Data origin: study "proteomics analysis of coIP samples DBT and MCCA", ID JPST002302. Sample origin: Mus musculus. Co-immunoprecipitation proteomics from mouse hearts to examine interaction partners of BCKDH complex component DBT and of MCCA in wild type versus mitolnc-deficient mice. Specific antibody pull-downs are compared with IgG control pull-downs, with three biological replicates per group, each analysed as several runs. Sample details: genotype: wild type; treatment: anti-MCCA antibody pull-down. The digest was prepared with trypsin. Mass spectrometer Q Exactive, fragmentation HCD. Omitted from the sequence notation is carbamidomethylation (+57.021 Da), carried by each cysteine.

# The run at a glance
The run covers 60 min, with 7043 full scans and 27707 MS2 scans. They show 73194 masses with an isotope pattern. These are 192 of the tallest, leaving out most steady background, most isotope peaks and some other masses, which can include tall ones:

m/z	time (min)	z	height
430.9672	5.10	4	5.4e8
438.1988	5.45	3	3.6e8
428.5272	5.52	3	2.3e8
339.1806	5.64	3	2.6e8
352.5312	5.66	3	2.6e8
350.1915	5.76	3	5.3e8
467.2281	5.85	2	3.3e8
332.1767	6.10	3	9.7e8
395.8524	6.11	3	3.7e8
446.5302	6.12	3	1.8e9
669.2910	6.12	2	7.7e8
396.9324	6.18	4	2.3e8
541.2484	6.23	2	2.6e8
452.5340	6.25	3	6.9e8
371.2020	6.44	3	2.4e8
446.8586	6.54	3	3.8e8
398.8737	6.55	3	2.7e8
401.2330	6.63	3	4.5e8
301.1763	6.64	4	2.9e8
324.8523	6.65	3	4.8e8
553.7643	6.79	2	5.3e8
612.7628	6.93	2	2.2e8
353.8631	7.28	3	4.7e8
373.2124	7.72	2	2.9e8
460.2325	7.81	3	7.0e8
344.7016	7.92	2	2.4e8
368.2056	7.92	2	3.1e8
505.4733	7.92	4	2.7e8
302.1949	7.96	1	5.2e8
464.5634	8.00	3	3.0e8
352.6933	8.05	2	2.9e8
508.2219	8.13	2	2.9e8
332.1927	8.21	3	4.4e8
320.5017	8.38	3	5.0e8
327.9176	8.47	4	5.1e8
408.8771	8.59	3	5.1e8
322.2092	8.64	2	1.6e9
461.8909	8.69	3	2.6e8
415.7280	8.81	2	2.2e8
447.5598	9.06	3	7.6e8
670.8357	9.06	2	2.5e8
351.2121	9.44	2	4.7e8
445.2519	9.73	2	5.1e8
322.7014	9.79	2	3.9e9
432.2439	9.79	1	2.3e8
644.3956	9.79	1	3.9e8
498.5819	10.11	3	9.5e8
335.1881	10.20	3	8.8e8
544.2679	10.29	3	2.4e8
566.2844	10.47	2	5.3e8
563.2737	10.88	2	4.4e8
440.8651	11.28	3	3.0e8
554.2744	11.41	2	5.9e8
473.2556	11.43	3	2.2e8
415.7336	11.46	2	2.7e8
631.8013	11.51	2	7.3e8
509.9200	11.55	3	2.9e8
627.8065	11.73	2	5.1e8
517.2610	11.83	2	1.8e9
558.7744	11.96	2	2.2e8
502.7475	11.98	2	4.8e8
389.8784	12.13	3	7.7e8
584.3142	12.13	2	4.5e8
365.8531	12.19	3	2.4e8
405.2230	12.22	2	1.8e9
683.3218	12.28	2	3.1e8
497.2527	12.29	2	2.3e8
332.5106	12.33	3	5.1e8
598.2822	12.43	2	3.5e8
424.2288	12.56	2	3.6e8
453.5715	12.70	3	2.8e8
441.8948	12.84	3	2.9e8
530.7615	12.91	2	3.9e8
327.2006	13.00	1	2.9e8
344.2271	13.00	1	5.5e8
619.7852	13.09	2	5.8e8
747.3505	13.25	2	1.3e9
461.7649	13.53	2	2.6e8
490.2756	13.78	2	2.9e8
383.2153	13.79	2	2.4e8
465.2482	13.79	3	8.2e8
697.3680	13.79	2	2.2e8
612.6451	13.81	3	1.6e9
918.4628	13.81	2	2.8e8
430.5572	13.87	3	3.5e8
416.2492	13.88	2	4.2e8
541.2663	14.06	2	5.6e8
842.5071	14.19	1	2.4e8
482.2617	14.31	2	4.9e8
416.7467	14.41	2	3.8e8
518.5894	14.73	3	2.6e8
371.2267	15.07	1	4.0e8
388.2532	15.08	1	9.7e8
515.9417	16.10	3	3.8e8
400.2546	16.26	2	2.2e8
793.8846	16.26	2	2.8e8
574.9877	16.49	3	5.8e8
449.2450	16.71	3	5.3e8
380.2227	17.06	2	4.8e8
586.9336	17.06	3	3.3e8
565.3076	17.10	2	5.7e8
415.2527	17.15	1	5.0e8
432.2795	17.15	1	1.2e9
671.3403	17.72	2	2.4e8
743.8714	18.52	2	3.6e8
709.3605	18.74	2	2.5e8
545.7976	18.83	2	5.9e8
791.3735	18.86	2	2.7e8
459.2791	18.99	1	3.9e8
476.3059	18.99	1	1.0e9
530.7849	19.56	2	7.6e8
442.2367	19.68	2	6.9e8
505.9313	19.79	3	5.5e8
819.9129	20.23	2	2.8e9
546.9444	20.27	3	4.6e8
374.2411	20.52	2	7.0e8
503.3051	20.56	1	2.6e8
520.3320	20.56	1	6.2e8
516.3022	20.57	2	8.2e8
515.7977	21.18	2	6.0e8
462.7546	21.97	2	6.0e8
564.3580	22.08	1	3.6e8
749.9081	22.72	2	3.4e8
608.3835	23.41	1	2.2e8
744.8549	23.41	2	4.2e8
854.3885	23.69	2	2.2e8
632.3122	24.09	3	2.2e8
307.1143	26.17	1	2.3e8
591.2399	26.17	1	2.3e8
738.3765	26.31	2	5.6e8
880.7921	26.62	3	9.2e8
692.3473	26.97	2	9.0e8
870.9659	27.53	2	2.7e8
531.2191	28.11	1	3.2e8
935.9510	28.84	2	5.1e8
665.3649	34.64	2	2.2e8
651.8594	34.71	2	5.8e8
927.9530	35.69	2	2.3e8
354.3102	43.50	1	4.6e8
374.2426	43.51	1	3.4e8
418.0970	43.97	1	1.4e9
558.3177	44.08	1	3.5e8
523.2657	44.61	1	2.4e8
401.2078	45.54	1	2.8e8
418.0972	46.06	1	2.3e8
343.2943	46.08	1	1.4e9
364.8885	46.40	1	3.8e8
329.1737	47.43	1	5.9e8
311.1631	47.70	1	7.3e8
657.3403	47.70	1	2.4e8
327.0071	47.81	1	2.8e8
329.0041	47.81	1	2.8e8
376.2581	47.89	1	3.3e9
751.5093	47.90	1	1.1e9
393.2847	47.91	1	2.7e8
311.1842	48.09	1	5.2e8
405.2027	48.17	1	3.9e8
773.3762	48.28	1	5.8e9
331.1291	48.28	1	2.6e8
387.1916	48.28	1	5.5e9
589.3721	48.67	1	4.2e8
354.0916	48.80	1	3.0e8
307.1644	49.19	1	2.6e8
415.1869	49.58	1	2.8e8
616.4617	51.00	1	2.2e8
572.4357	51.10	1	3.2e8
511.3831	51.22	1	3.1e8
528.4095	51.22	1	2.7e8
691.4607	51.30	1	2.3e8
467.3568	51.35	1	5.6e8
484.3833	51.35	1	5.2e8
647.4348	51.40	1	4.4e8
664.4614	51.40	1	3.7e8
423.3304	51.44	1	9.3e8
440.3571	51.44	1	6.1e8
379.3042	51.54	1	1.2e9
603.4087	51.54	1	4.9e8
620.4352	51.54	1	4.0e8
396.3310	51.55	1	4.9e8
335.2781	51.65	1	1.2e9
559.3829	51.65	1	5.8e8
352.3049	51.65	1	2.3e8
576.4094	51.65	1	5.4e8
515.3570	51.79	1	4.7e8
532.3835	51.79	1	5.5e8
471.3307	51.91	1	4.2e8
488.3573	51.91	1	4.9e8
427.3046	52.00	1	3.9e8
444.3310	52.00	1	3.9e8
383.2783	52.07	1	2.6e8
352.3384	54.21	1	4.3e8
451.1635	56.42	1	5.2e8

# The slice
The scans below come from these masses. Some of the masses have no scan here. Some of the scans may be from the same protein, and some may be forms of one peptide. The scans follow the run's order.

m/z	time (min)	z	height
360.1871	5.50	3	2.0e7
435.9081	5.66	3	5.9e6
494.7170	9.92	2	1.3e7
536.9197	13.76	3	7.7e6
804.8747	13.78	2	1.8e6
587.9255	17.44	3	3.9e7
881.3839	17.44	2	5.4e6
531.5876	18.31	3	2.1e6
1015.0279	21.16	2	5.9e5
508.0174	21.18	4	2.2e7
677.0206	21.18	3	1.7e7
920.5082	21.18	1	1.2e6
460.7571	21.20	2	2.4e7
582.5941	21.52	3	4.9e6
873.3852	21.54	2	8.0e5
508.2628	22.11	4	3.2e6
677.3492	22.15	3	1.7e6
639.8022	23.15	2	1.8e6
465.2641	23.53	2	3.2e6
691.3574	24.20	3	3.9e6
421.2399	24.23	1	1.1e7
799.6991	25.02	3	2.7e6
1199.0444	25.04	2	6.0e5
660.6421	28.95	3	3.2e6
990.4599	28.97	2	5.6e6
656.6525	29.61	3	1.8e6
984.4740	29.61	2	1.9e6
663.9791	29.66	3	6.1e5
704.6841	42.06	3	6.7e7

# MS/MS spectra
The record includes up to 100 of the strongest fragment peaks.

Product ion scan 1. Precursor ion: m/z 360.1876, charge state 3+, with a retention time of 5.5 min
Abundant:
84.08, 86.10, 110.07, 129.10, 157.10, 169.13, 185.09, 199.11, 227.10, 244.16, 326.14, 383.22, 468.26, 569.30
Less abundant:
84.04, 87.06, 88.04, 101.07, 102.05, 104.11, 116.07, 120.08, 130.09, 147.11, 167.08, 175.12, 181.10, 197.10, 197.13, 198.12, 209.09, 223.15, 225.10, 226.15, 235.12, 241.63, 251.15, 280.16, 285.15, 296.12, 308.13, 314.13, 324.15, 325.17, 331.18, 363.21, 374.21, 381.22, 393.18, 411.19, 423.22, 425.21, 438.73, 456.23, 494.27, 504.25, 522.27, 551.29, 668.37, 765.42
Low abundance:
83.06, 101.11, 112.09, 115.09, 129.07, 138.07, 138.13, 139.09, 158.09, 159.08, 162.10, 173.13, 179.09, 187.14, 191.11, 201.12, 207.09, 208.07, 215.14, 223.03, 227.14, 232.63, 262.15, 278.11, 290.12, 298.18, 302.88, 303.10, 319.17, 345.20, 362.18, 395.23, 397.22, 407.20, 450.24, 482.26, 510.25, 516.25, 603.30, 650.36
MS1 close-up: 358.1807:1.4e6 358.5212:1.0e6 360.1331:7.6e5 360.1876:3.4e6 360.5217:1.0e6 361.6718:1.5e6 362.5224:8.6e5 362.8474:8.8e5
Assignment: SPEPVTSHPK - 99%
Protein: Titin (Ttn, A2ASS6)
Assigned peaks: 84.04 -> Imm-E-H2O, 84.08 -> Imm-K-NH3, 101.11 -> Imm-K, 102.05 -> Imm-E, 110.07 -> Imm-H, 129.10 -> y1-H2O, 130.09 -> y1-NH3, 147.11 -> y1, 157.10 -> a2, 167.08 -> b2-H2O, 169.13 -> internal-PV-CO, 173.13 -> internal-VT-CO, 185.09 -> b2, 191.11 -> y3²⁺, 197.10 -> internal-SH-CO, 197.13 -> internal-PV, 199.11 -> internal-PE-CO, 201.12 -> internal-VT, 207.09 -> internal-SH-H2O, 209.09 -> internal-PE-H2O, 225.10 -> internal-SH, 226.15 -> y2-H2O, 227.10 -> internal-PE, 227.14 -> y2-NH3, 235.12 -> internal-HP, 244.16 -> y2, 280.16 -> internal-PVT-H2O, 285.15 -> y5²⁺, 296.12 -> b3-H2O, 298.18 -> internal-PVT, 308.13 -> internal-TSH-H2O, 314.13 -> b3, 324.15 -> internal-PEP, 326.14 -> internal-TSH, 331.18 -> y9³⁺, 363.21 -> y3-H2O, 374.21 -> y7-H2O²⁺, 381.22 -> y3, 383.22 -> y7²⁺, 393.18 -> b4-H2O, 411.19 -> b4, 423.22 -> internal-PEPV, 425.21 -> internal-VTSH, 438.73 -> y8-H2O²⁺, 450.24 -> y4-H2O, 468.26 -> y4, 482.26 -> a5, 510.25 -> b5, 522.27 -> internal-PVTSH, 551.29 -> y5-H2O, 569.30 -> y5, 650.36 -> y6-H2O, 668.37 -> y6, 765.42 -> y7

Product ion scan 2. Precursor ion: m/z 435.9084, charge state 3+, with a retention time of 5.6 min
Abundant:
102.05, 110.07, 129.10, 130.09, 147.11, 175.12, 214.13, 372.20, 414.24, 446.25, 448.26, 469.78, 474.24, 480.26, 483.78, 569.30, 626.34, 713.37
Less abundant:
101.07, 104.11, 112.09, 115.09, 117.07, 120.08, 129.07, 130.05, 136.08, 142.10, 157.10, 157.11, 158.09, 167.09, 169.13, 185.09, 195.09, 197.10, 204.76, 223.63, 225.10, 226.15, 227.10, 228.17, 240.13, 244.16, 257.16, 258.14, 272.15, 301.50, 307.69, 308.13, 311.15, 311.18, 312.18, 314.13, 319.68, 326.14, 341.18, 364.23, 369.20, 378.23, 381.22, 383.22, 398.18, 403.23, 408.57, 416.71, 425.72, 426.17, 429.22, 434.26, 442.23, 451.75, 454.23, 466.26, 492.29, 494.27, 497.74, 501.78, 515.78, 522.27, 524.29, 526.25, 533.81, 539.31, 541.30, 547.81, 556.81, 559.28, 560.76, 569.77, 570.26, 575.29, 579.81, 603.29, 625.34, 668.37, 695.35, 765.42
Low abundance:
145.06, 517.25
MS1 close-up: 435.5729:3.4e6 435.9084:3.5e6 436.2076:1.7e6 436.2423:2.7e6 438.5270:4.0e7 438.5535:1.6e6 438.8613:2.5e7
Relative to scan 1, this peptide measures about 227.16 Da heavier. Recurring here: that scan's y1, y2, y3, y5, y6, y7 and y7²⁺. Shifted by that mass: that scan's b3 to 541.30 (b5 here).
Assignment: VKSPEPVTSHPK - 90%
Protein: Titin (Ttn, A2ASS6)
Assigned peaks: 102.05 -> Imm-E, 110.07 -> Imm-H, 129.10 -> y1-H2O, 130.09 -> y1-NH3, 147.11 -> y1, 226.15 -> y2-H2O, 228.17 -> b2, 244.16 -> y2, 319.68 -> b6²⁺, 381.22 -> y3, 383.22 -> y7²⁺, 541.30 -> b5, 569.30 -> y5, 668.37 -> y6, 765.42 -> y7

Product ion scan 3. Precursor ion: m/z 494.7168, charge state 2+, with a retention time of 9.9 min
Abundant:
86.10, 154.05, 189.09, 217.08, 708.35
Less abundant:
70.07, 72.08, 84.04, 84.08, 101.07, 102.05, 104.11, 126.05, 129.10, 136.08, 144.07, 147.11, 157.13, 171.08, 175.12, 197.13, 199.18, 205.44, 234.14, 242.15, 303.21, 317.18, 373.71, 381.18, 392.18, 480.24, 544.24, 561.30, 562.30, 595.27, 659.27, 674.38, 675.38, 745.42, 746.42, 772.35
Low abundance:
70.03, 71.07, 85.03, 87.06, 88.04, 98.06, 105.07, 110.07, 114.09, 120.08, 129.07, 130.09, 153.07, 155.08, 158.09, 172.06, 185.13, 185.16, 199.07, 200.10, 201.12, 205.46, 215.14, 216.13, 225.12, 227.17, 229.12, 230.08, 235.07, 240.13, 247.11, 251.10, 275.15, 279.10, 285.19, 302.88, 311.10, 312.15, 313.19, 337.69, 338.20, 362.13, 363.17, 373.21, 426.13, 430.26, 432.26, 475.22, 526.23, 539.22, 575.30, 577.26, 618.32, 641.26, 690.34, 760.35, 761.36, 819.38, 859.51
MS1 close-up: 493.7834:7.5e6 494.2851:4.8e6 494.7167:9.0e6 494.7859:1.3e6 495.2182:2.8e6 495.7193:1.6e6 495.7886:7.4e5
Assignment: SELDYM(ox)SK - 99%
Protein: Titin (Ttn, A2ASS6)
Assigned peaks: 84.04 -> Imm-E-H2O, 84.08 -> Imm-K-NH3, 86.10 -> Imm-L/I, 88.04 -> Imm-D, 102.05 -> Imm-E, 129.10 -> y1-H2O, 130.09 -> y1-NH3, 136.08 -> Imm-Y, 147.11 -> y1, 189.09 -> a2, 199.07 -> b2-H2O, 201.12 -> internal-LD-CO, 216.13 -> y2-H2O, 217.08 -> b2, 229.12 -> internal-LD, 234.14 -> y2, 235.07 -> internal-M(ox)S, 251.10 -> internal-DY-CO, 279.10 -> internal-DY, 311.10 -> internal-YM(ox), 312.15 -> b3-H2O, 317.18 -> y3-CH4SO, 363.17 -> y3-H2O, 381.18 -> y3, 392.18 -> internal-LDY, 426.13 -> internal-DYM(ox), 480.24 -> y4-CH4SO, 526.23 -> y4-H2O, 539.22 -> internal-LDYM(ox), 544.24 -> y4, 595.27 -> y5-CH4SO, 641.26 -> y5-H2O, 659.27 -> y5, 708.35 -> y6-CH4SO, 772.35 -> y6
Likely co-fragmented peptide: GALALEEKR, charge 2, m/z 493.78; its peaks: 129.07 -> b2, 175.12 -> y1, 242.15 -> b3, 303.21 -> y2, 313.19 -> b4, 432.26 -> y3, 561.30 -> y4, 674.38 -> y5, 745.42 -> y6

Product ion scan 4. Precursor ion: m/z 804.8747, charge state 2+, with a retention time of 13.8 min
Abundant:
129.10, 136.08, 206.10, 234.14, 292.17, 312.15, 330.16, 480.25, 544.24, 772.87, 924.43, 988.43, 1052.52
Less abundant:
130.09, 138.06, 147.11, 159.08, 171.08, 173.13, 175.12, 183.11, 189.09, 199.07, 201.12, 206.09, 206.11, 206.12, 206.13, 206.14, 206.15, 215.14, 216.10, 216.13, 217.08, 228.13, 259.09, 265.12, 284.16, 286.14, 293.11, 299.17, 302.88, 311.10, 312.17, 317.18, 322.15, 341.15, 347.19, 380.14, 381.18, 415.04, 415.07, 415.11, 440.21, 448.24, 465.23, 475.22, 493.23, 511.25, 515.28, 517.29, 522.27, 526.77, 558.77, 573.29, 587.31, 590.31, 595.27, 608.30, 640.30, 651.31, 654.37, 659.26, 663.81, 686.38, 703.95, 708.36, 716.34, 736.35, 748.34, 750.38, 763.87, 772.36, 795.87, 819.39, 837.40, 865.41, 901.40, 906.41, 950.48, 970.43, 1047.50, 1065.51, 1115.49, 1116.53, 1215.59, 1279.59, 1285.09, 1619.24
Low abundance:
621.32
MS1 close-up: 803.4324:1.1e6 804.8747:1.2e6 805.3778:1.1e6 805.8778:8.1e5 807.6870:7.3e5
Against scan 3, the neutral mass is about 620.32 Da heavier. The peaks in common include that scan's y1, y2, y3, y4, y5 and y6. Shifted by that mass: that scan's b2 to 837.40 (b7 here).
Assignment: LSEYKSELDYM(ox)SK - 99%
Protein: Titin (Ttn, A2ASS6)
Assigned peaks: 129.10 -> y1-H2O, 130.09 -> y1-NH3, 136.08 -> Imm-Y, 147.11 -> y1, 173.13 -> a2, 183.11 -> b2-H2O, 189.09 -> internal-SE-CO, 199.07 -> internal-SE-H2O, 201.12 -> b2, 216.13 -> y2-H2O, 217.08 -> internal-SE, 234.14 -> y2, 265.12 -> internal-EY-CO, 292.17 -> internal-YK, 293.11 -> internal-EY, 311.10 -> internal-YM(ox), 312.15 -> b3-H2O, 317.18 -> y3-CH4SO, 330.16 -> b3, 380.14 -> internal-SEY, 381.18 -> y3, 465.23 -> a4, 475.22 -> b4-H2O, 480.25 -> y4-CH4SO, 493.23 -> b4, 526.77 -> y9-CH4SO²⁺, 544.24 -> y4, 558.77 -> y9²⁺, 595.27 -> y5-CH4SO, 608.30 -> y10-CH4SO²⁺, 621.32 -> b5, 640.30 -> y10²⁺, 659.26 -> y5, 708.36 -> b6, 716.34 -> y12-CH4SO²⁺, 748.34 -> y12²⁺, 772.36 -> y6, 772.87 -> parent-CH4SO²⁺, 795.87 -> parent-H2O²⁺, 819.39 -> b7-H2O, 837.40 -> b7, 901.40 -> y7, 924.43 -> y8-CH4SO, 950.48 -> b8, 988.43 -> y8, 1047.50 -> b9-H2O, 1052.52 -> y9-CH4SO, 1065.51 -> b9, 1116.53 -> y9, 1215.59 -> y10-CH4SO, 1279.59 -> y10

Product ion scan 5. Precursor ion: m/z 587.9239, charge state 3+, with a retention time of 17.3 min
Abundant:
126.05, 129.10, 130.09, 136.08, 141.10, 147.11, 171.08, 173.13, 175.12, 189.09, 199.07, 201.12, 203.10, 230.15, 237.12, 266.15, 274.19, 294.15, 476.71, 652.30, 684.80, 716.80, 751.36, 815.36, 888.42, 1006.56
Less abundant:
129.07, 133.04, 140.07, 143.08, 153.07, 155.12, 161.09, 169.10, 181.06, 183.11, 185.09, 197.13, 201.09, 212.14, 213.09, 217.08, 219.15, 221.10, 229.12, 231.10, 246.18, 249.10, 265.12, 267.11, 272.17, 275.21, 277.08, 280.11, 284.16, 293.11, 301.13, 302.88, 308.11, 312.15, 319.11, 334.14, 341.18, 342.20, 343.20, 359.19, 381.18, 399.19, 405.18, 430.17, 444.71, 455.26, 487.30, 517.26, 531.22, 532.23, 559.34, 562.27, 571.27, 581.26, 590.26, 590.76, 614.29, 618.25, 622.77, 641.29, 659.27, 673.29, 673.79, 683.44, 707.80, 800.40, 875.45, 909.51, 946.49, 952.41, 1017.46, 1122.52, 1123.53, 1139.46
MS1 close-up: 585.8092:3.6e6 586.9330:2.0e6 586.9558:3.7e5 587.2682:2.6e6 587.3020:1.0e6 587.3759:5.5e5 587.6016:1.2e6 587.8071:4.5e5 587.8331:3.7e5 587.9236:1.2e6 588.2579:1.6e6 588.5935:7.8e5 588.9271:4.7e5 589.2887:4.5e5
Assignment: ESLSTYEHYASAEM(ox)K - 99%
Protein: Titin (Ttn, A2ASS6)
Assigned peaks: 129.10 -> y1-H2O, 130.09 -> y1-NH3, 136.08 -> Imm-Y, 147.11 -> y1, 189.09 -> a2, 199.07 -> b2-H2O, 217.08 -> b2, 230.15 -> y2-CH4SO, 294.15 -> y2, 312.15 -> b3-H2O, 359.19 -> y3-CH4SO, 399.19 -> b4-H2O, 405.18 -> y3-H2O, 430.17 -> internal-YEH, 444.71 -> y8-CH4SO²⁺, 476.71 -> y8²⁺, 517.26 -> y5-CH4SO, 531.22 -> internal-TYEH, 532.23 -> y9-H2O²⁺, 581.26 -> y5, 590.76 -> y10-CH4SO²⁺, 622.77 -> y10²⁺, 641.29 -> y11-CH4SO²⁺, 652.30 -> y6, 673.29 -> y11²⁺, 673.79 -> y11²⁺ 13C, 684.80 -> y12-CH4SO²⁺, 707.80 -> y12-H2O²⁺, 716.80 -> y12²⁺, 751.36 -> y7-CH4SO, 815.36 -> y7, 888.42 -> y8-CH4SO, 952.41 -> y8, 1017.46 -> y9-CH4SO

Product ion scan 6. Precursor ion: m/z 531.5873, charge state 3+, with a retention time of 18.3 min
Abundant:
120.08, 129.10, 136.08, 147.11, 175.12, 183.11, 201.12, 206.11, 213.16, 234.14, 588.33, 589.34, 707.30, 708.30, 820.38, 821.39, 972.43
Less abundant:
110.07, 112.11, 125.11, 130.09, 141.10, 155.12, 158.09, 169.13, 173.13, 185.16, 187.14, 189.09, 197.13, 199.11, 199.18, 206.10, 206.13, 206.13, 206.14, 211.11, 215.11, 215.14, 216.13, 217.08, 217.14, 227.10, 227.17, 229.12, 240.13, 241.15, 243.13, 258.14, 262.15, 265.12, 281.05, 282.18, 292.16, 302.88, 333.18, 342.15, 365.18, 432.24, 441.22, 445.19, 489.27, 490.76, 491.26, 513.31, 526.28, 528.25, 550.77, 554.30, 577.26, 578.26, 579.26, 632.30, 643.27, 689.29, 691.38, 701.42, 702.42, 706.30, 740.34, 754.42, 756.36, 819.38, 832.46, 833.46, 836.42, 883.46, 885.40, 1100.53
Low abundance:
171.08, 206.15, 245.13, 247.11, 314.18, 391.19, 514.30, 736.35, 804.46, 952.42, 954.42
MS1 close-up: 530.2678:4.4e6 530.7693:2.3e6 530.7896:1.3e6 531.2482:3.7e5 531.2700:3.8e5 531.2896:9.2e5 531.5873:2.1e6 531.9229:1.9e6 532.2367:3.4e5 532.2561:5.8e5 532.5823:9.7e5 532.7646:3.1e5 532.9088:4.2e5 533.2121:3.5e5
Relative to scan 4, the neutral mass is about 15.99 Da lighter. Recurring here: scan 4's b2, y1 and y2. Shifted by that mass: that scan's y3 to 365.18, y4 to 528.25, y5 to 643.27, y6 to 756.36, y7 to 885.40.
Assignment: LSEYKSELDYMSK - 99%
Protein: Titin (Ttn, A2ASS6)
Assigned peaks: 129.10 -> y1-H2O, 130.09 -> y1-NH3, 136.08 -> Imm-Y, 147.11 -> y1, 173.13 -> a2, 183.11 -> b2-H2O, 201.12 -> b2, 216.13 -> y2-H2O, 234.14 -> y2, 365.18 -> y3, 445.19 -> internal-SELD, 528.25 -> y4, 550.77 -> y9²⁺, 632.30 -> y10²⁺, 643.27 -> y5, 740.34 -> y12²⁺, 756.36 -> y6, 819.38 -> b7-H2O, 885.40 -> y7, 954.42 -> y8-H2O, 972.43 -> y8, 1100.53 -> y9

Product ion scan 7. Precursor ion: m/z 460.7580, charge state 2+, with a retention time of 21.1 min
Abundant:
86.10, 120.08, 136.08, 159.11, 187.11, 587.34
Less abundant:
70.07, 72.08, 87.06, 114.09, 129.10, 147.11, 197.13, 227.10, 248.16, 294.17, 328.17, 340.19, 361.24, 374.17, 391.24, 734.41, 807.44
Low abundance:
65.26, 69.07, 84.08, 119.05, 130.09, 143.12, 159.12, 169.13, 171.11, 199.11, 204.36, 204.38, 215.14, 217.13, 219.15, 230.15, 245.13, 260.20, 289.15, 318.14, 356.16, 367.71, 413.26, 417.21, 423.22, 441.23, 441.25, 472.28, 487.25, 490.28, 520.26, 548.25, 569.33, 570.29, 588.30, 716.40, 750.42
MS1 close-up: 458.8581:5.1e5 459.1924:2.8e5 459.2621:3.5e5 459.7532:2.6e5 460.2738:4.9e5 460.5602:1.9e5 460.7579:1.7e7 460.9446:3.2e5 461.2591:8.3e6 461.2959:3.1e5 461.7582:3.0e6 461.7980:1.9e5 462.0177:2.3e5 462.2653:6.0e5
Assignment: SVFPELTK - 99%
Protein: Titin (Ttn, A2ASS6)
Assigned peaks: 70.07 -> Imm-P, 72.08 -> Imm-V, 84.08 -> Imm-K-NH3, 86.10 -> Imm-L/I, 120.08 -> Imm-F, 129.10 -> y1-H2O, 130.09 -> y1-NH3, 147.11 -> y1, 159.11 -> a2, 187.11 -> b2, 197.13 -> internal-LT-H2O, 199.11 -> internal-PE-CO, 215.14 -> internal-LT, 217.13 -> internal-FP-CO, 227.10 -> internal-PE, 230.15 -> y2-H2O, 245.13 -> internal-FP, 248.16 -> y2, 294.17 -> y5²⁺, 340.19 -> internal-PEL, 356.16 -> internal-FPE-H2O, 361.24 -> y3, 367.71 -> y6²⁺, 374.17 -> internal-FPE, 472.28 -> y4-H2O, 487.25 -> internal-FPEL, 490.28 -> y4, 569.33 -> y5-H2O, 587.34 -> y5, 716.40 -> y6-H2O, 734.41 -> y6

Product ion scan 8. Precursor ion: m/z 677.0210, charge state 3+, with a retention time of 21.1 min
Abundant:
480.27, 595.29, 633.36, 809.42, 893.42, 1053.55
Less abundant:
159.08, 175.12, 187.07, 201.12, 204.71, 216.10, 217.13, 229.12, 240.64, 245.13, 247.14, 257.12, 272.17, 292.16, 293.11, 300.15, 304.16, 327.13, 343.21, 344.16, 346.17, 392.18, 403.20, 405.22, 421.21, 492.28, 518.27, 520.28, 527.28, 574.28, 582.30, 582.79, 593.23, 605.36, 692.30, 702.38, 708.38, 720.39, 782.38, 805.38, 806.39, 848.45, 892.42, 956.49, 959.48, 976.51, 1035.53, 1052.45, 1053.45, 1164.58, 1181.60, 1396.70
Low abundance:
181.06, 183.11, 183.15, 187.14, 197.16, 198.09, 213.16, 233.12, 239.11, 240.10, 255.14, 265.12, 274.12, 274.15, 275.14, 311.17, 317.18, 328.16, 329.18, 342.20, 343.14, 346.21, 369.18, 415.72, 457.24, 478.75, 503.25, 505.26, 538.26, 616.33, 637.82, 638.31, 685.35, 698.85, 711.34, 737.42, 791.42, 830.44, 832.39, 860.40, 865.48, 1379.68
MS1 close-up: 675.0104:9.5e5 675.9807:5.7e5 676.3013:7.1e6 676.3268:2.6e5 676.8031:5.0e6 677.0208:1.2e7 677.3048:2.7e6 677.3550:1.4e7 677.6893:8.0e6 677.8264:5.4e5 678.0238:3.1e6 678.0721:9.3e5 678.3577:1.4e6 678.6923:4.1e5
Assignment: KYEVLSQQPFTLDHAPR - 99%
Protein: Titin (Ttn, A2ASS6)
Assigned peaks: 175.12 -> y1, 183.11 -> internal-LS-H2O, 198.09 -> internal-SQ-H2O, 201.12 -> internal-LS, 213.16 -> internal-VL, 216.10 -> internal-SQ, 217.13 -> internal-PF-CO, 229.12 -> internal-EV, 240.64 -> y4²⁺, 245.13 -> internal-PF, 255.14 -> y2-NH3, 257.12 -> internal-QQ, 265.12 -> internal-YE-CO, 272.17 -> y2, 274.15 -> b2-H2O, 275.14 -> b2-NH3, 292.16 -> b2, 293.11 -> internal-YE, 311.17 -> internal-LSQ-H2O, 317.18 -> b5²⁺, 329.18 -> internal-LSQ, 342.20 -> internal-EVL, 343.21 -> y3, 344.16 -> internal-SQQ, 346.17 -> y6-NH3²⁺, 392.18 -> internal-YEV, 403.20 -> b3-H2O, 405.22 -> y7²⁺, 415.72 -> b7-H2O²⁺, 421.21 -> b3, 457.24 -> internal-LSQQ, 478.75 -> y8²⁺, 480.27 -> y4, 492.28 -> a4, 503.25 -> b4-NH3, 505.26 -> internal-YEVL, 518.27 -> y9-H2O²⁺, 520.28 -> b4, 527.28 -> y9²⁺, 574.28 -> internal-PFTLD, 582.30 -> y10-H2O²⁺, 582.79 -> y10-NH3²⁺, 595.29 -> y5, 605.36 -> a5, 616.33 -> b5-NH3, 633.36 -> b5, 698.85 -> y12²⁺, 702.38 -> b6-H2O, 708.38 -> y6, 711.34 -> internal-PFTLDH, 720.39 -> b6, 791.42 -> y7-H2O, 809.42 -> y7, 830.44 -> b7-H2O, 848.45 -> b7, 956.49 -> y8, 959.48 -> b8-NH3, 976.51 -> b8, 1035.53 -> y9-H2O, 1053.55 -> y9, 1164.58 -> y10-NH3, 1181.60 -> y10, 1379.68 -> y12-NH3, 1396.70 -> y12
Likely co-fragmented peptide: DALCSIVCEER, charge 2, m/z 676.30; its peaks: 187.07 -> b2, 300.15 -> b3, 304.16 -> y2, 593.23 -> y4, 692.30 -> y5, 805.38 -> y6, 892.42 -> y7, 1052.45 -> y8

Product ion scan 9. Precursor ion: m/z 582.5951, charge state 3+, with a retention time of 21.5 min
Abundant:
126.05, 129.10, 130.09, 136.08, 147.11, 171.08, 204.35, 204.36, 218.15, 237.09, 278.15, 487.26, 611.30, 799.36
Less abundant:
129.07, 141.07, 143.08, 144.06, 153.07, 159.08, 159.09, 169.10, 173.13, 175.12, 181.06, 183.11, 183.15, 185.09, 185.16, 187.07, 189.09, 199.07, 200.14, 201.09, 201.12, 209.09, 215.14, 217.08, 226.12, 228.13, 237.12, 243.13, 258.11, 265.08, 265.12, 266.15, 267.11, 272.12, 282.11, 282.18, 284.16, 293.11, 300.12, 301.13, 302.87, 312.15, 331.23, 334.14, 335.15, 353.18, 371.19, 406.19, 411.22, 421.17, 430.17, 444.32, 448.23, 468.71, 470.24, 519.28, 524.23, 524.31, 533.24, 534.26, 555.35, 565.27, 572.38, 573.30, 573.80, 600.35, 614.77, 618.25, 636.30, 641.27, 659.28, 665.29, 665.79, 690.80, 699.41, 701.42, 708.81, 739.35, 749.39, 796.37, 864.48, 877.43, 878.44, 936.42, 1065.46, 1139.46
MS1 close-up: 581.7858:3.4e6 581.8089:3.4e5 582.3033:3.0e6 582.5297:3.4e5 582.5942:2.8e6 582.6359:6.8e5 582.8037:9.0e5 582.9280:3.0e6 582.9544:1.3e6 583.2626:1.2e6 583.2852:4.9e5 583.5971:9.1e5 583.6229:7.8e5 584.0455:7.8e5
Against scan 5, the neutral mass is about 15.99 Da lighter. The peaks in common include that scan's b2 and y1. Shifted by that mass: scan 5's y2 to 278.15, y5 to 565.27, y6 to 636.30, y7 to 799.36, y8 to 936.42.
Assignment: ESLSTYEHYASAEMK - 99%
Protein: Titin (Ttn, A2ASS6)
Assigned peaks: 129.10 -> y1-H2O, 130.09 -> y1-NH3, 136.08 -> Imm-Y, 147.11 -> y1, 189.09 -> a2, 199.07 -> b2-H2O, 217.08 -> b2, 278.15 -> y2, 312.15 -> b3-H2O, 430.17 -> internal-YEH, 468.71 -> y8²⁺, 524.23 -> y9-H2O²⁺, 533.24 -> y9²⁺, 565.27 -> y5, 614.77 -> y10²⁺, 636.30 -> y6, 665.29 -> y11²⁺, 665.79 -> y11²⁺ 13C, 708.81 -> y12²⁺, 799.36 -> y7, 936.42 -> y8, 1065.46 -> y9
Likely co-fragmented peptide: LPAIEPSDQGQYLCR, charge 3, m/z 582.95; its peaks: 175.12 -> y1, 282.18 -> b3, 335.15 -> y2, 448.23 -> y3, 524.31 -> b5, 611.30 -> y4, 739.35 -> y5, 796.37 -> y6

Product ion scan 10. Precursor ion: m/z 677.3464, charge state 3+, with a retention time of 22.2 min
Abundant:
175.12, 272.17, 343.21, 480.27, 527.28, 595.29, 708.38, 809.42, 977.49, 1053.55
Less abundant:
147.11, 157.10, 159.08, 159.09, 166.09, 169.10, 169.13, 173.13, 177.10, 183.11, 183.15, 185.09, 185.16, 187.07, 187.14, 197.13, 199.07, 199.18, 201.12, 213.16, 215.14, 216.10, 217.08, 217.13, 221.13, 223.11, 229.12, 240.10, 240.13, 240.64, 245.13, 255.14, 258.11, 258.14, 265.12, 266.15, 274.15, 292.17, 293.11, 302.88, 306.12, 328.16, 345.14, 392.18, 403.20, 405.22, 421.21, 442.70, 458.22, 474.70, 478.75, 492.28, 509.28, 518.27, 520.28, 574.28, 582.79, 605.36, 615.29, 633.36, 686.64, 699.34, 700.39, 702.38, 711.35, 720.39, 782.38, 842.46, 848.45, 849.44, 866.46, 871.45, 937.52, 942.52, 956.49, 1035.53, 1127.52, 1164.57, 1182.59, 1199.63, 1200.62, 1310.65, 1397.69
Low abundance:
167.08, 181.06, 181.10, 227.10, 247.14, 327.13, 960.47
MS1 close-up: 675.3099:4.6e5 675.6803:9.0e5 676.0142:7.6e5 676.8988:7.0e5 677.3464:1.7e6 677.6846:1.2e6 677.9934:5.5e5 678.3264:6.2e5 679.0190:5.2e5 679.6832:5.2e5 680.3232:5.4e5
Compared with scan 8, the neutral mass is about 0.98 Da heavier. The peaks in common include scan 8's y5, y6, y7, y7²⁺, y8, y8²⁺, y9 and y9²⁺. Shifted by that mass, divided by the ion's charge: scan 8's b8 to 977.49, y10 to 1182.59, y12 to 1397.69, y12²⁺ to 699.34.
Assignment: KYEVLSQQ(deam)PFTLDHAPR - 85%; KYEVLSQ(deam)QPFTLDHAPR - 15%
Protein: Titin (Ttn, A2ASS6)
Assigned peaks, taking the likeliest candidate: 169.10 -> internal-AP, 173.13 -> internal-LS-CO, 175.12 -> y1, 183.11 -> internal-LS-H2O, 185.16 -> internal-VL-CO, 187.14 -> internal-TL-CO, 197.13 -> internal-TL-H2O, 201.12 -> internal-LS, 213.16 -> internal-VL, 215.14 -> internal-TL, 216.10 -> internal-SQ, 217.13 -> internal-PF-CO, 227.10 -> internal-Q(deam)P, 229.12 -> internal-EV, 240.64 -> y4²⁺, 245.13 -> internal-PF, 255.14 -> y2-NH3, 258.11 -> internal-QQ(deam), 265.12 -> internal-YE-CO, 272.17 -> y2, 274.15 -> b2-H2O, 292.17 -> b2, 293.11 -> internal-YE, 327.13 -> internal-SQQ(deam)-H2O, 343.21 -> y3, 345.14 -> internal-SQQ(deam), 392.18 -> internal-YEV, 403.20 -> b3-H2O, 405.22 -> y7²⁺, 421.21 -> b3, 458.22 -> internal-LSQQ(deam), 478.75 -> y8²⁺, 480.27 -> y4, 492.28 -> a4, 518.27 -> y9-H2O²⁺, 520.28 -> b4, 527.28 -> y9²⁺, 574.28 -> internal-PFTLD, 582.79 -> y10-H2O²⁺, 595.29 -> y5, 605.36 -> a5, 633.36 -> b5, 699.34 -> y12²⁺, 702.38 -> b6-H2O, 708.38 -> y6, 711.35 -> internal-PFTLDH, 720.39 -> b6, 809.42 -> y7, 848.45 -> b7, 956.49 -> y8, 960.47 -> b8-NH3, 977.49 -> b8, 1035.53 -> y9-H2O, 1053.55 -> y9, 1164.57 -> y10-H2O, 1182.59 -> y10, 1310.65 -> y11, 1397.69 -> y12

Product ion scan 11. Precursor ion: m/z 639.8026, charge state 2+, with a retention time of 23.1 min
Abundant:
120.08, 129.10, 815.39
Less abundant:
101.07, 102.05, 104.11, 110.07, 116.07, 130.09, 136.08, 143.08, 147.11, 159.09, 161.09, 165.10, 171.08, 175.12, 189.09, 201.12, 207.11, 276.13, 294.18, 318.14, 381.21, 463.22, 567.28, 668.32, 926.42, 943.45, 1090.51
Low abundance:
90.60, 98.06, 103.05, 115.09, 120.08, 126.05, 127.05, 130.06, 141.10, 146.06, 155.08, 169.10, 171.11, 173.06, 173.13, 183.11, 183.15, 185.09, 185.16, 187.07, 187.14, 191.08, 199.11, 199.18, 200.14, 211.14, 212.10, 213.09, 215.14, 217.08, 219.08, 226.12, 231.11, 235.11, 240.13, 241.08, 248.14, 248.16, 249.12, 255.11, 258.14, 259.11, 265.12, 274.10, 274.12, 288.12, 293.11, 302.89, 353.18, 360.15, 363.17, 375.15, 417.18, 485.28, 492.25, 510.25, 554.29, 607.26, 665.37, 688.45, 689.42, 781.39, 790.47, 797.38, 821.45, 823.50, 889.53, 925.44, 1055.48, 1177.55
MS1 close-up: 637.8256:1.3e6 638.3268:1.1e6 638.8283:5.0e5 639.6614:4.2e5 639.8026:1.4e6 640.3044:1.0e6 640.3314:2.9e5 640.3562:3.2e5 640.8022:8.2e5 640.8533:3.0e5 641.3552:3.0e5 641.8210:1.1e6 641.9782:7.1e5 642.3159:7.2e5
Assignment: TSFQFTGQ(deam)SFK - 99%
Protein: Titin (Ttn, A2ASS6)
Assigned peaks: 101.07 -> Imm-Q, 120.08 -> Imm-F, 129.10 -> y1-H2O, 130.09 -> y1-NH3, 147.11 -> y1, 161.09 -> a2, 171.08 -> b2-H2O, 187.07 -> internal-GQ(deam), 189.09 -> b2, 207.11 -> internal-SF-CO, 217.08 -> internal-Q(deam)S, 231.11 -> internal-FT-H2O, 235.11 -> internal-SF, 248.14 -> internal-FQ-CO, 249.12 -> internal-FT, 274.10 -> internal-GQ(deam)S, 276.13 -> internal-FQ, 288.12 -> internal-TGQ(deam), 294.18 -> y2, 318.14 -> b3-H2O, 363.17 -> internal-SFQ, 375.15 -> internal-TGQ(deam)S, 381.21 -> y3, 463.22 -> y8-H2O²⁺, 492.25 -> y4-H2O, 510.25 -> y4, 567.28 -> y5, 668.32 -> y6, 797.38 -> y7-H2O, 815.39 -> y7, 925.44 -> y8-H2O, 926.42 -> y8-NH3, 943.45 -> y8, 1090.51 -> y9, 1177.55 -> y10

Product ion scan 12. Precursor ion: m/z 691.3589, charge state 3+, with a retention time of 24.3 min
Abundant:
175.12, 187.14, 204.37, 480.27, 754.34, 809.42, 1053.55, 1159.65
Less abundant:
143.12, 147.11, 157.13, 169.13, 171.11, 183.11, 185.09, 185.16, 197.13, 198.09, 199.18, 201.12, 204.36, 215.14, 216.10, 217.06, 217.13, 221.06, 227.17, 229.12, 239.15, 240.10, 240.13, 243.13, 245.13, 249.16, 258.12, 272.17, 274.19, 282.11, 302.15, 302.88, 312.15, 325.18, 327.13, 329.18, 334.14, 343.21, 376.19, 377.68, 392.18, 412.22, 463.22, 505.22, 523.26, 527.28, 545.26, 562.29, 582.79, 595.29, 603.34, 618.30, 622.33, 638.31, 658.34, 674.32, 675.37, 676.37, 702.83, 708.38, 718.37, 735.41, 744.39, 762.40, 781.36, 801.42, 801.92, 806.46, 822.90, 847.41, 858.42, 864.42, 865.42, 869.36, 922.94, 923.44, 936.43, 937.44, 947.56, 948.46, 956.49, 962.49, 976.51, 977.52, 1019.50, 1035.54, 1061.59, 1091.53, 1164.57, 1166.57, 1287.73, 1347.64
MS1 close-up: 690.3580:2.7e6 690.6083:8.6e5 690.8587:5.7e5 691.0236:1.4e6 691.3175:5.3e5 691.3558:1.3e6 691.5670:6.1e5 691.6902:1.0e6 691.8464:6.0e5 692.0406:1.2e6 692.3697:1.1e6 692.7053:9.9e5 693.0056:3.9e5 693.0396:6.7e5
Against scan 8, this peptide measures about 43.01 Da heavier. Recurring here: scan 8's y3, y4, y5, y6, y7, y8, y9 and y9²⁺. Shifted by that mass: scan 8's b5 to 676.37.
Assignment: (carb)-KYEVLSQQPFTLDHAPR - 70%
Protein: Titin (Ttn, A2ASS6), if the peptide is right
Assigned peaks: 175.12 -> y1, 272.17 -> y2, 329.18 -> internal-LSQ, 343.21 -> y3, 392.18 -> internal-YEV, 480.27 -> y4, 527.28 -> y9²⁺, 582.79 -> y10-NH3²⁺, 595.29 -> y5, 676.37 -> b5, 708.38 -> y6, 809.42 -> y7, 865.42 -> b14²⁺, 956.49 -> y8, 1035.54 -> y9-H2O, 1053.55 -> y9, 1164.57 -> y10-NH3

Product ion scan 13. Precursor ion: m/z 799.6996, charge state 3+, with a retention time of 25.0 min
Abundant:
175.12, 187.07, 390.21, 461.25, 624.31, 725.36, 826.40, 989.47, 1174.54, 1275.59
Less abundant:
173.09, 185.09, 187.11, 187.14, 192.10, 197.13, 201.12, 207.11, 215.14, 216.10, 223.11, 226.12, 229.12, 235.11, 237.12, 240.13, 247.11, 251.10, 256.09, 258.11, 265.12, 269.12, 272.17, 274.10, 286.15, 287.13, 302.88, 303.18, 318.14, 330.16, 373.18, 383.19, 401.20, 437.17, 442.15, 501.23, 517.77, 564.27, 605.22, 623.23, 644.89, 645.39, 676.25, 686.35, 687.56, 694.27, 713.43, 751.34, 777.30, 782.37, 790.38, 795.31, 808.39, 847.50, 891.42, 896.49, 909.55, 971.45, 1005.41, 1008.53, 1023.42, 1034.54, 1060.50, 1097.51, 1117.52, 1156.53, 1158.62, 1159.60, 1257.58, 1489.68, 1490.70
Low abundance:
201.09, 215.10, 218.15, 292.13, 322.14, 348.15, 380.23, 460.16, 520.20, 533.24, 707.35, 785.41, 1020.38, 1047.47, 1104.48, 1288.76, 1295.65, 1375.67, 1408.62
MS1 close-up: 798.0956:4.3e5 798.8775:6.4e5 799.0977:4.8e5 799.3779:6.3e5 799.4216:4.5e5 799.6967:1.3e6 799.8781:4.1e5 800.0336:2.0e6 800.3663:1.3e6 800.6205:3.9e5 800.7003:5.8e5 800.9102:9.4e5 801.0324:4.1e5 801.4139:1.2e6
Assignment: GEASDYATLDVTGGAYTTYASQR - 99%
Protein: Titin (Ttn, A2ASS6)
Assigned peaks: 173.09 -> internal-AT, 175.12 -> y1, 187.07 -> b2, 187.11 -> internal-DV-CO, 187.14 -> internal-TL-CO, 197.13 -> internal-TL-H2O, 201.09 -> internal-EA, 201.12 -> internal-VT, 207.11 -> internal-YA-CO, 215.10 -> internal-DV, 215.14 -> internal-TL, 216.10 -> internal-SQ, 229.12 -> internal-LD, 235.11 -> internal-YA, 237.12 -> internal-YT-CO, 247.11 -> internal-YT-H2O, 256.09 -> internal-ASD-H2O, 258.11 -> b3, 265.12 -> internal-YT, 269.12 -> internal-ASQ-H2O, 274.10 -> internal-ASD, 286.15 -> y2-NH3, 287.13 -> internal-ASQ, 292.13 -> internal-GAY, 303.18 -> y2, 322.14 -> internal-YAS, 330.16 -> internal-TLD, 373.18 -> y3-NH3, 390.21 -> y3, 401.20 -> internal-ATLD, 437.17 -> internal-ASDY, 442.15 -> b5-H2O, 460.16 -> b5, 461.25 -> y4, 605.22 -> b6-H2O, 623.23 -> b6, 624.31 -> y5, 676.25 -> b7-H2O, 694.27 -> b7, 707.35 -> y6-H2O, 725.36 -> y6, 777.30 -> b8-H2O, 795.31 -> b8, 808.39 -> y7-H2O, 826.40 -> y7, 971.45 -> y8-H2O, 989.47 -> y8, 1005.41 -> b10-H2O, 1023.42 -> b10, 1060.50 -> y9, 1097.51 -> y21-NH3²⁺, 1104.48 -> b11-H2O, 1117.52 -> y10, 1156.53 -> y11-H2O, 1174.54 -> y11, 1257.58 -> y12-H2O, 1275.59 -> y12, 1408.62 -> b15, 1489.68 -> y14, 1490.70 -> y14 13C

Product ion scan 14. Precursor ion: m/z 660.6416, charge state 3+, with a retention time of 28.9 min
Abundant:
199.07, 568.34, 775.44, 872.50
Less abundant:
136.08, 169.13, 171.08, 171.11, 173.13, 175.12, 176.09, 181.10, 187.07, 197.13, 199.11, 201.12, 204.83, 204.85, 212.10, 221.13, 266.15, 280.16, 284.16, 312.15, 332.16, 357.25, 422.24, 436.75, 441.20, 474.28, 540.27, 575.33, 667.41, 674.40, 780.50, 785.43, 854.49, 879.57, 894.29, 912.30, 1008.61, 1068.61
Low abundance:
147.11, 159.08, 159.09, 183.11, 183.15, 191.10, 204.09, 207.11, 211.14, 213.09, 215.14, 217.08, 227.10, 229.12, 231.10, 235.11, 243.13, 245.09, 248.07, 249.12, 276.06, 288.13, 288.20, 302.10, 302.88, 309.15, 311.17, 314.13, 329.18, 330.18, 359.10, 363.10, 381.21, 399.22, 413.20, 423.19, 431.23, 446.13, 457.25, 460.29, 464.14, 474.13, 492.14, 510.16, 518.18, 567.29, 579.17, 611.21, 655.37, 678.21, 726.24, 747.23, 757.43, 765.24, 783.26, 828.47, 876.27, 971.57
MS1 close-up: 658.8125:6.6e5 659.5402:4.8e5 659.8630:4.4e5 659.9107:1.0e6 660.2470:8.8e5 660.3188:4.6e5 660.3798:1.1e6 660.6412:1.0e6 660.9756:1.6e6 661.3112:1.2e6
Assignment: FSCDTDGEPVPTVTWLR - 99%
Protein: Titin (Ttn, A2ASS6)
Assigned peaks: 159.09 -> Imm-W, 175.12 -> y1, 207.11 -> a2, 235.11 -> b2, 288.20 -> y2, 302.10 -> internal-DGE, 363.10 -> internal-SCD, 399.22 -> internal-PTVT, 436.75 -> y7²⁺, 457.25 -> y3-NH3, 464.14 -> internal-SCDT, 474.28 -> y3, 492.14 -> internal-CDTD, 510.16 -> b4, 575.33 -> y4, 611.21 -> b5, 674.40 -> y5, 726.24 -> b6, 757.43 -> y6-H2O, 775.44 -> y6, 783.26 -> b7, 854.49 -> y7-H2O, 872.50 -> y7, 894.29 -> b8-H2O, 912.30 -> b8, 971.57 -> y8, 1068.61 -> y9

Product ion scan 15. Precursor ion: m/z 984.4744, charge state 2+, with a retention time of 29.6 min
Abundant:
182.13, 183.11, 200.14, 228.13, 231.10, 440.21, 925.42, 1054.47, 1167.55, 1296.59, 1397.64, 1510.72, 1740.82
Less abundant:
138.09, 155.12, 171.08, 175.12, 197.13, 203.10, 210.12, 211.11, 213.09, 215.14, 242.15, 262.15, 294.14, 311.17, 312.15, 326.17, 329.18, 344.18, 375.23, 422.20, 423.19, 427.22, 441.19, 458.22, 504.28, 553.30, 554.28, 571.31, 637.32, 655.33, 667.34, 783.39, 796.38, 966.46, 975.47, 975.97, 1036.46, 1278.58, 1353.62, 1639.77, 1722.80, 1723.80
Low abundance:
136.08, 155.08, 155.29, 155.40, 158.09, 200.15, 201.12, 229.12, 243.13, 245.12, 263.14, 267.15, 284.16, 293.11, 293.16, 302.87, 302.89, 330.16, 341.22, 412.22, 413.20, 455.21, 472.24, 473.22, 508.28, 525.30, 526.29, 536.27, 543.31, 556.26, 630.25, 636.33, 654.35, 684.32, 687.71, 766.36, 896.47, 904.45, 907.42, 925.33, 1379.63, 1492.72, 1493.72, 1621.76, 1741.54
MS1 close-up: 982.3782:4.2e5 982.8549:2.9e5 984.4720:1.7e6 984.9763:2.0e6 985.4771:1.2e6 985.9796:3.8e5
Assignment: QVTEITEIEEEYEISR - 99%
Protein: Titin (Ttn, A2ASS6)
Assigned peaks: 136.08 -> Imm-Y, 158.09 -> y1-NH3, 175.12 -> y1, 183.11 -> internal-VT-H2O, 197.13 -> internal-IT-H2O, 200.14 -> a2, 201.12 -> internal-VT, 203.10 -> internal-TE-CO, 210.12 -> b2-H2O, 211.11 -> b2-NH3, 213.09 -> internal-TE-H2O, 215.14 -> internal-IT, 228.13 -> b2, 231.10 -> internal-TE, 243.13 -> internal-EI, 245.12 -> y2-NH3, 262.15 -> y2, 293.11 -> internal-EY, 311.17 -> b3-H2O, 312.15 -> b3-NH3, 326.17 -> internal-TEI-H2O, 329.18 -> b3, 330.16 -> internal-VTE, 344.18 -> internal-TEI, 375.23 -> y3, 440.21 -> b4-H2O, 441.19 -> b4-NH3, 458.22 -> b4, 473.22 -> internal-EITE, 504.28 -> y4, 543.31 -> a5, 553.30 -> b5-H2O, 554.28 -> b5-NH3, 571.31 -> b5, 654.35 -> b6-H2O, 655.33 -> b6-NH3, 667.34 -> y5, 783.39 -> b7-H2O, 796.38 -> y6, 896.47 -> b8-H2O, 907.42 -> y7-H2O, 925.42 -> y7, 975.47 -> parent-H2O²⁺, 975.97 -> parent-NH3²⁺, 1036.46 -> y8-H2O, 1054.47 -> y8, 1167.55 -> y9, 1278.58 -> y10-H2O, 1296.59 -> y10, 1379.63 -> y11-H2O, 1397.64 -> y11, 1492.72 -> y12-H2O, 1493.72 -> y12-H2O 13C, 1510.72 -> y12, 1621.76 -> y13-H2O, 1639.77 -> y13, 1722.80 -> y14-H2O, 1723.80 -> y14-NH3, 1740.82 -> y14

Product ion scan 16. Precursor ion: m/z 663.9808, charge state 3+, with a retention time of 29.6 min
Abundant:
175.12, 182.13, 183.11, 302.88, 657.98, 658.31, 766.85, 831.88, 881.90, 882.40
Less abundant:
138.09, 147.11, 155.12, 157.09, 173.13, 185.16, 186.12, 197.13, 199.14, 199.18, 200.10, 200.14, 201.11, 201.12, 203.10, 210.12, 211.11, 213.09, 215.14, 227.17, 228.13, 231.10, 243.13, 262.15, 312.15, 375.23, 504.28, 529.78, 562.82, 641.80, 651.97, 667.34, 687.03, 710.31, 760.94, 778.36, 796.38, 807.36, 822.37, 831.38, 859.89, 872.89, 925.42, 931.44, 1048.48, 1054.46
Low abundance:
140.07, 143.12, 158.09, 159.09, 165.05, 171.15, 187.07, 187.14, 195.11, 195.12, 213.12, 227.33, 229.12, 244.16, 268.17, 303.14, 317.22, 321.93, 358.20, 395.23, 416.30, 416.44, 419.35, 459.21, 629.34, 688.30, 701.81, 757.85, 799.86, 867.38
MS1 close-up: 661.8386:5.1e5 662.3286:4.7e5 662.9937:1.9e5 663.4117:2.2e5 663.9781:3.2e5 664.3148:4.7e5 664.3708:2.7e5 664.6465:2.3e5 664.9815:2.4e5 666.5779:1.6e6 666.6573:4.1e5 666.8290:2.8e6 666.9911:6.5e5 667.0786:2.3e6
Compared with scan 15, the neutral mass is about 21.99 Da heavier. Recurring here: scan 15's y1, y2, y3, y4, y5, y6, y7 and y8.
Assignment: QVTEITEIEEEYEISR plus a sodium ion in place of a proton (+21.982 Da), site not determined - 90%
Protein: Titin (Ttn, A2ASS6)
Assigned peaks: 158.09 -> y1-NH3, 173.13 -> internal-VT-CO, 175.12 -> y1, 183.11 -> internal-VT-H2O, 187.14 -> internal-IT-CO, 197.13 -> internal-IT-H2O, 200.14 -> a2, 201.12 -> internal-VT, 203.10 -> internal-TE-CO, 210.12 -> b2-H2O, 211.11 -> b2-NH3, 213.09 -> internal-TE-H2O, 215.14 -> internal-IT, 228.13 -> b2, 231.10 -> internal-TE, 243.13 -> internal-EI, 262.15 -> y2, 312.15 -> b3-NH3, 358.20 -> y3-NH3, 375.23 -> y3, 504.28 -> y4, 657.98 -> parent-H2O³⁺, 658.31 -> parent-NH3³⁺, 667.34 -> y5, 710.31 -> y11²⁺, 757.85 -> y12-H2O²⁺, 766.85 -> y12²⁺, 778.36 -> y6-H2O, 796.38 -> y6, 822.37 -> y13-H2O²⁺, 831.38 -> y13²⁺, 872.89 -> y14-H2O²⁺, 881.90 -> y14²⁺, 882.40 -> y14²⁺ 13C, 925.42 -> y7, 931.44 -> y15²⁺, 1048.48 -> b9-NH3, 1054.46 -> y8

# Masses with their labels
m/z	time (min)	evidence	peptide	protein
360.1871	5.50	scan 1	SPEPVTSHPK	Ttn
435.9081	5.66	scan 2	VKSPEPVTSHPK	Ttn
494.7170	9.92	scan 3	SELDYM(ox)SK	Ttn
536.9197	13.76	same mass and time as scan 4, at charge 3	LSEYKSELDYM(ox)SK	Ttn
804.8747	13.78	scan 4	LSEYKSELDYM(ox)SK	Ttn
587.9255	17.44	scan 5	ESLSTYEHYASAEM(ox)K	Ttn
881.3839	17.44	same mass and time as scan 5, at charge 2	ESLSTYEHYASAEM(ox)K	Ttn
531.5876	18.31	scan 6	LSEYKSELDYMSK	Ttn
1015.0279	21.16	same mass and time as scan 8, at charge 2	KYEVLSQQPFTLDHAPR	Ttn
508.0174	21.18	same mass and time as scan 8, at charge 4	KYEVLSQQPFTLDHAPR	Ttn
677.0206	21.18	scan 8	KYEVLSQQPFTLDHAPR	Ttn
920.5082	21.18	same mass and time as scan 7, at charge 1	SVFPELTK	Ttn
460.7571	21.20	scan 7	SVFPELTK	Ttn
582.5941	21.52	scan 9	ESLSTYEHYASAEMK	Ttn
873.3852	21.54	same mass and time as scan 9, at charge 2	ESLSTYEHYASAEMK	Ttn
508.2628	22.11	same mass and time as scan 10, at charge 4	KYEVLSQQ(deam)PFTLDHAPR (site uncertain)	Ttn
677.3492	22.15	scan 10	KYEVLSQQ(deam)PFTLDHAPR (site uncertain)	Ttn
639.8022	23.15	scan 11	TSFQFTGQ(deam)SFK	Ttn
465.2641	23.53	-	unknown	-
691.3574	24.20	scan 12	(carb)-KYEVLSQQPFTLDHAPR (uncertain)	Ttn, if the peptide is right
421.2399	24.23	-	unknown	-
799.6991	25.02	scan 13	GEASDYATLDVTGGAYTTYASQR	Ttn
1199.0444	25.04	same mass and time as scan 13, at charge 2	GEASDYATLDVTGGAYTTYASQR	Ttn
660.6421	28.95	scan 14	FSCDTDGEPVPTVTWLR	Ttn
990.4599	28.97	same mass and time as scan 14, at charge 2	FSCDTDGEPVPTVTWLR	Ttn
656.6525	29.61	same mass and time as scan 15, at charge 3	QVTEITEIEEEYEISR	Ttn
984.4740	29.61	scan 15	QVTEITEIEEEYEISR	Ttn
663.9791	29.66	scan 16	QVTEITEIEEEYEISR plus a sodium ion in place of a proton (+21.982 Da), site not determined	Ttn
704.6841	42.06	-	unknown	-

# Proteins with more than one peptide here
- Scans 1, 2, 3, 4, 5, 6, 7, 8, 9, 10, 11, 13, 14, 15 and 16: 11 peptides of Titin (Ttn, A2ASS6). These scans cover residues 34004-34016, 34029-34044, 34148-34164, 34242-34264, 34272-34279, 34312-34326, 34369-34385, 34474-34485 and 34591-34601 of its 35213 residues. Scan 12 may belong here too.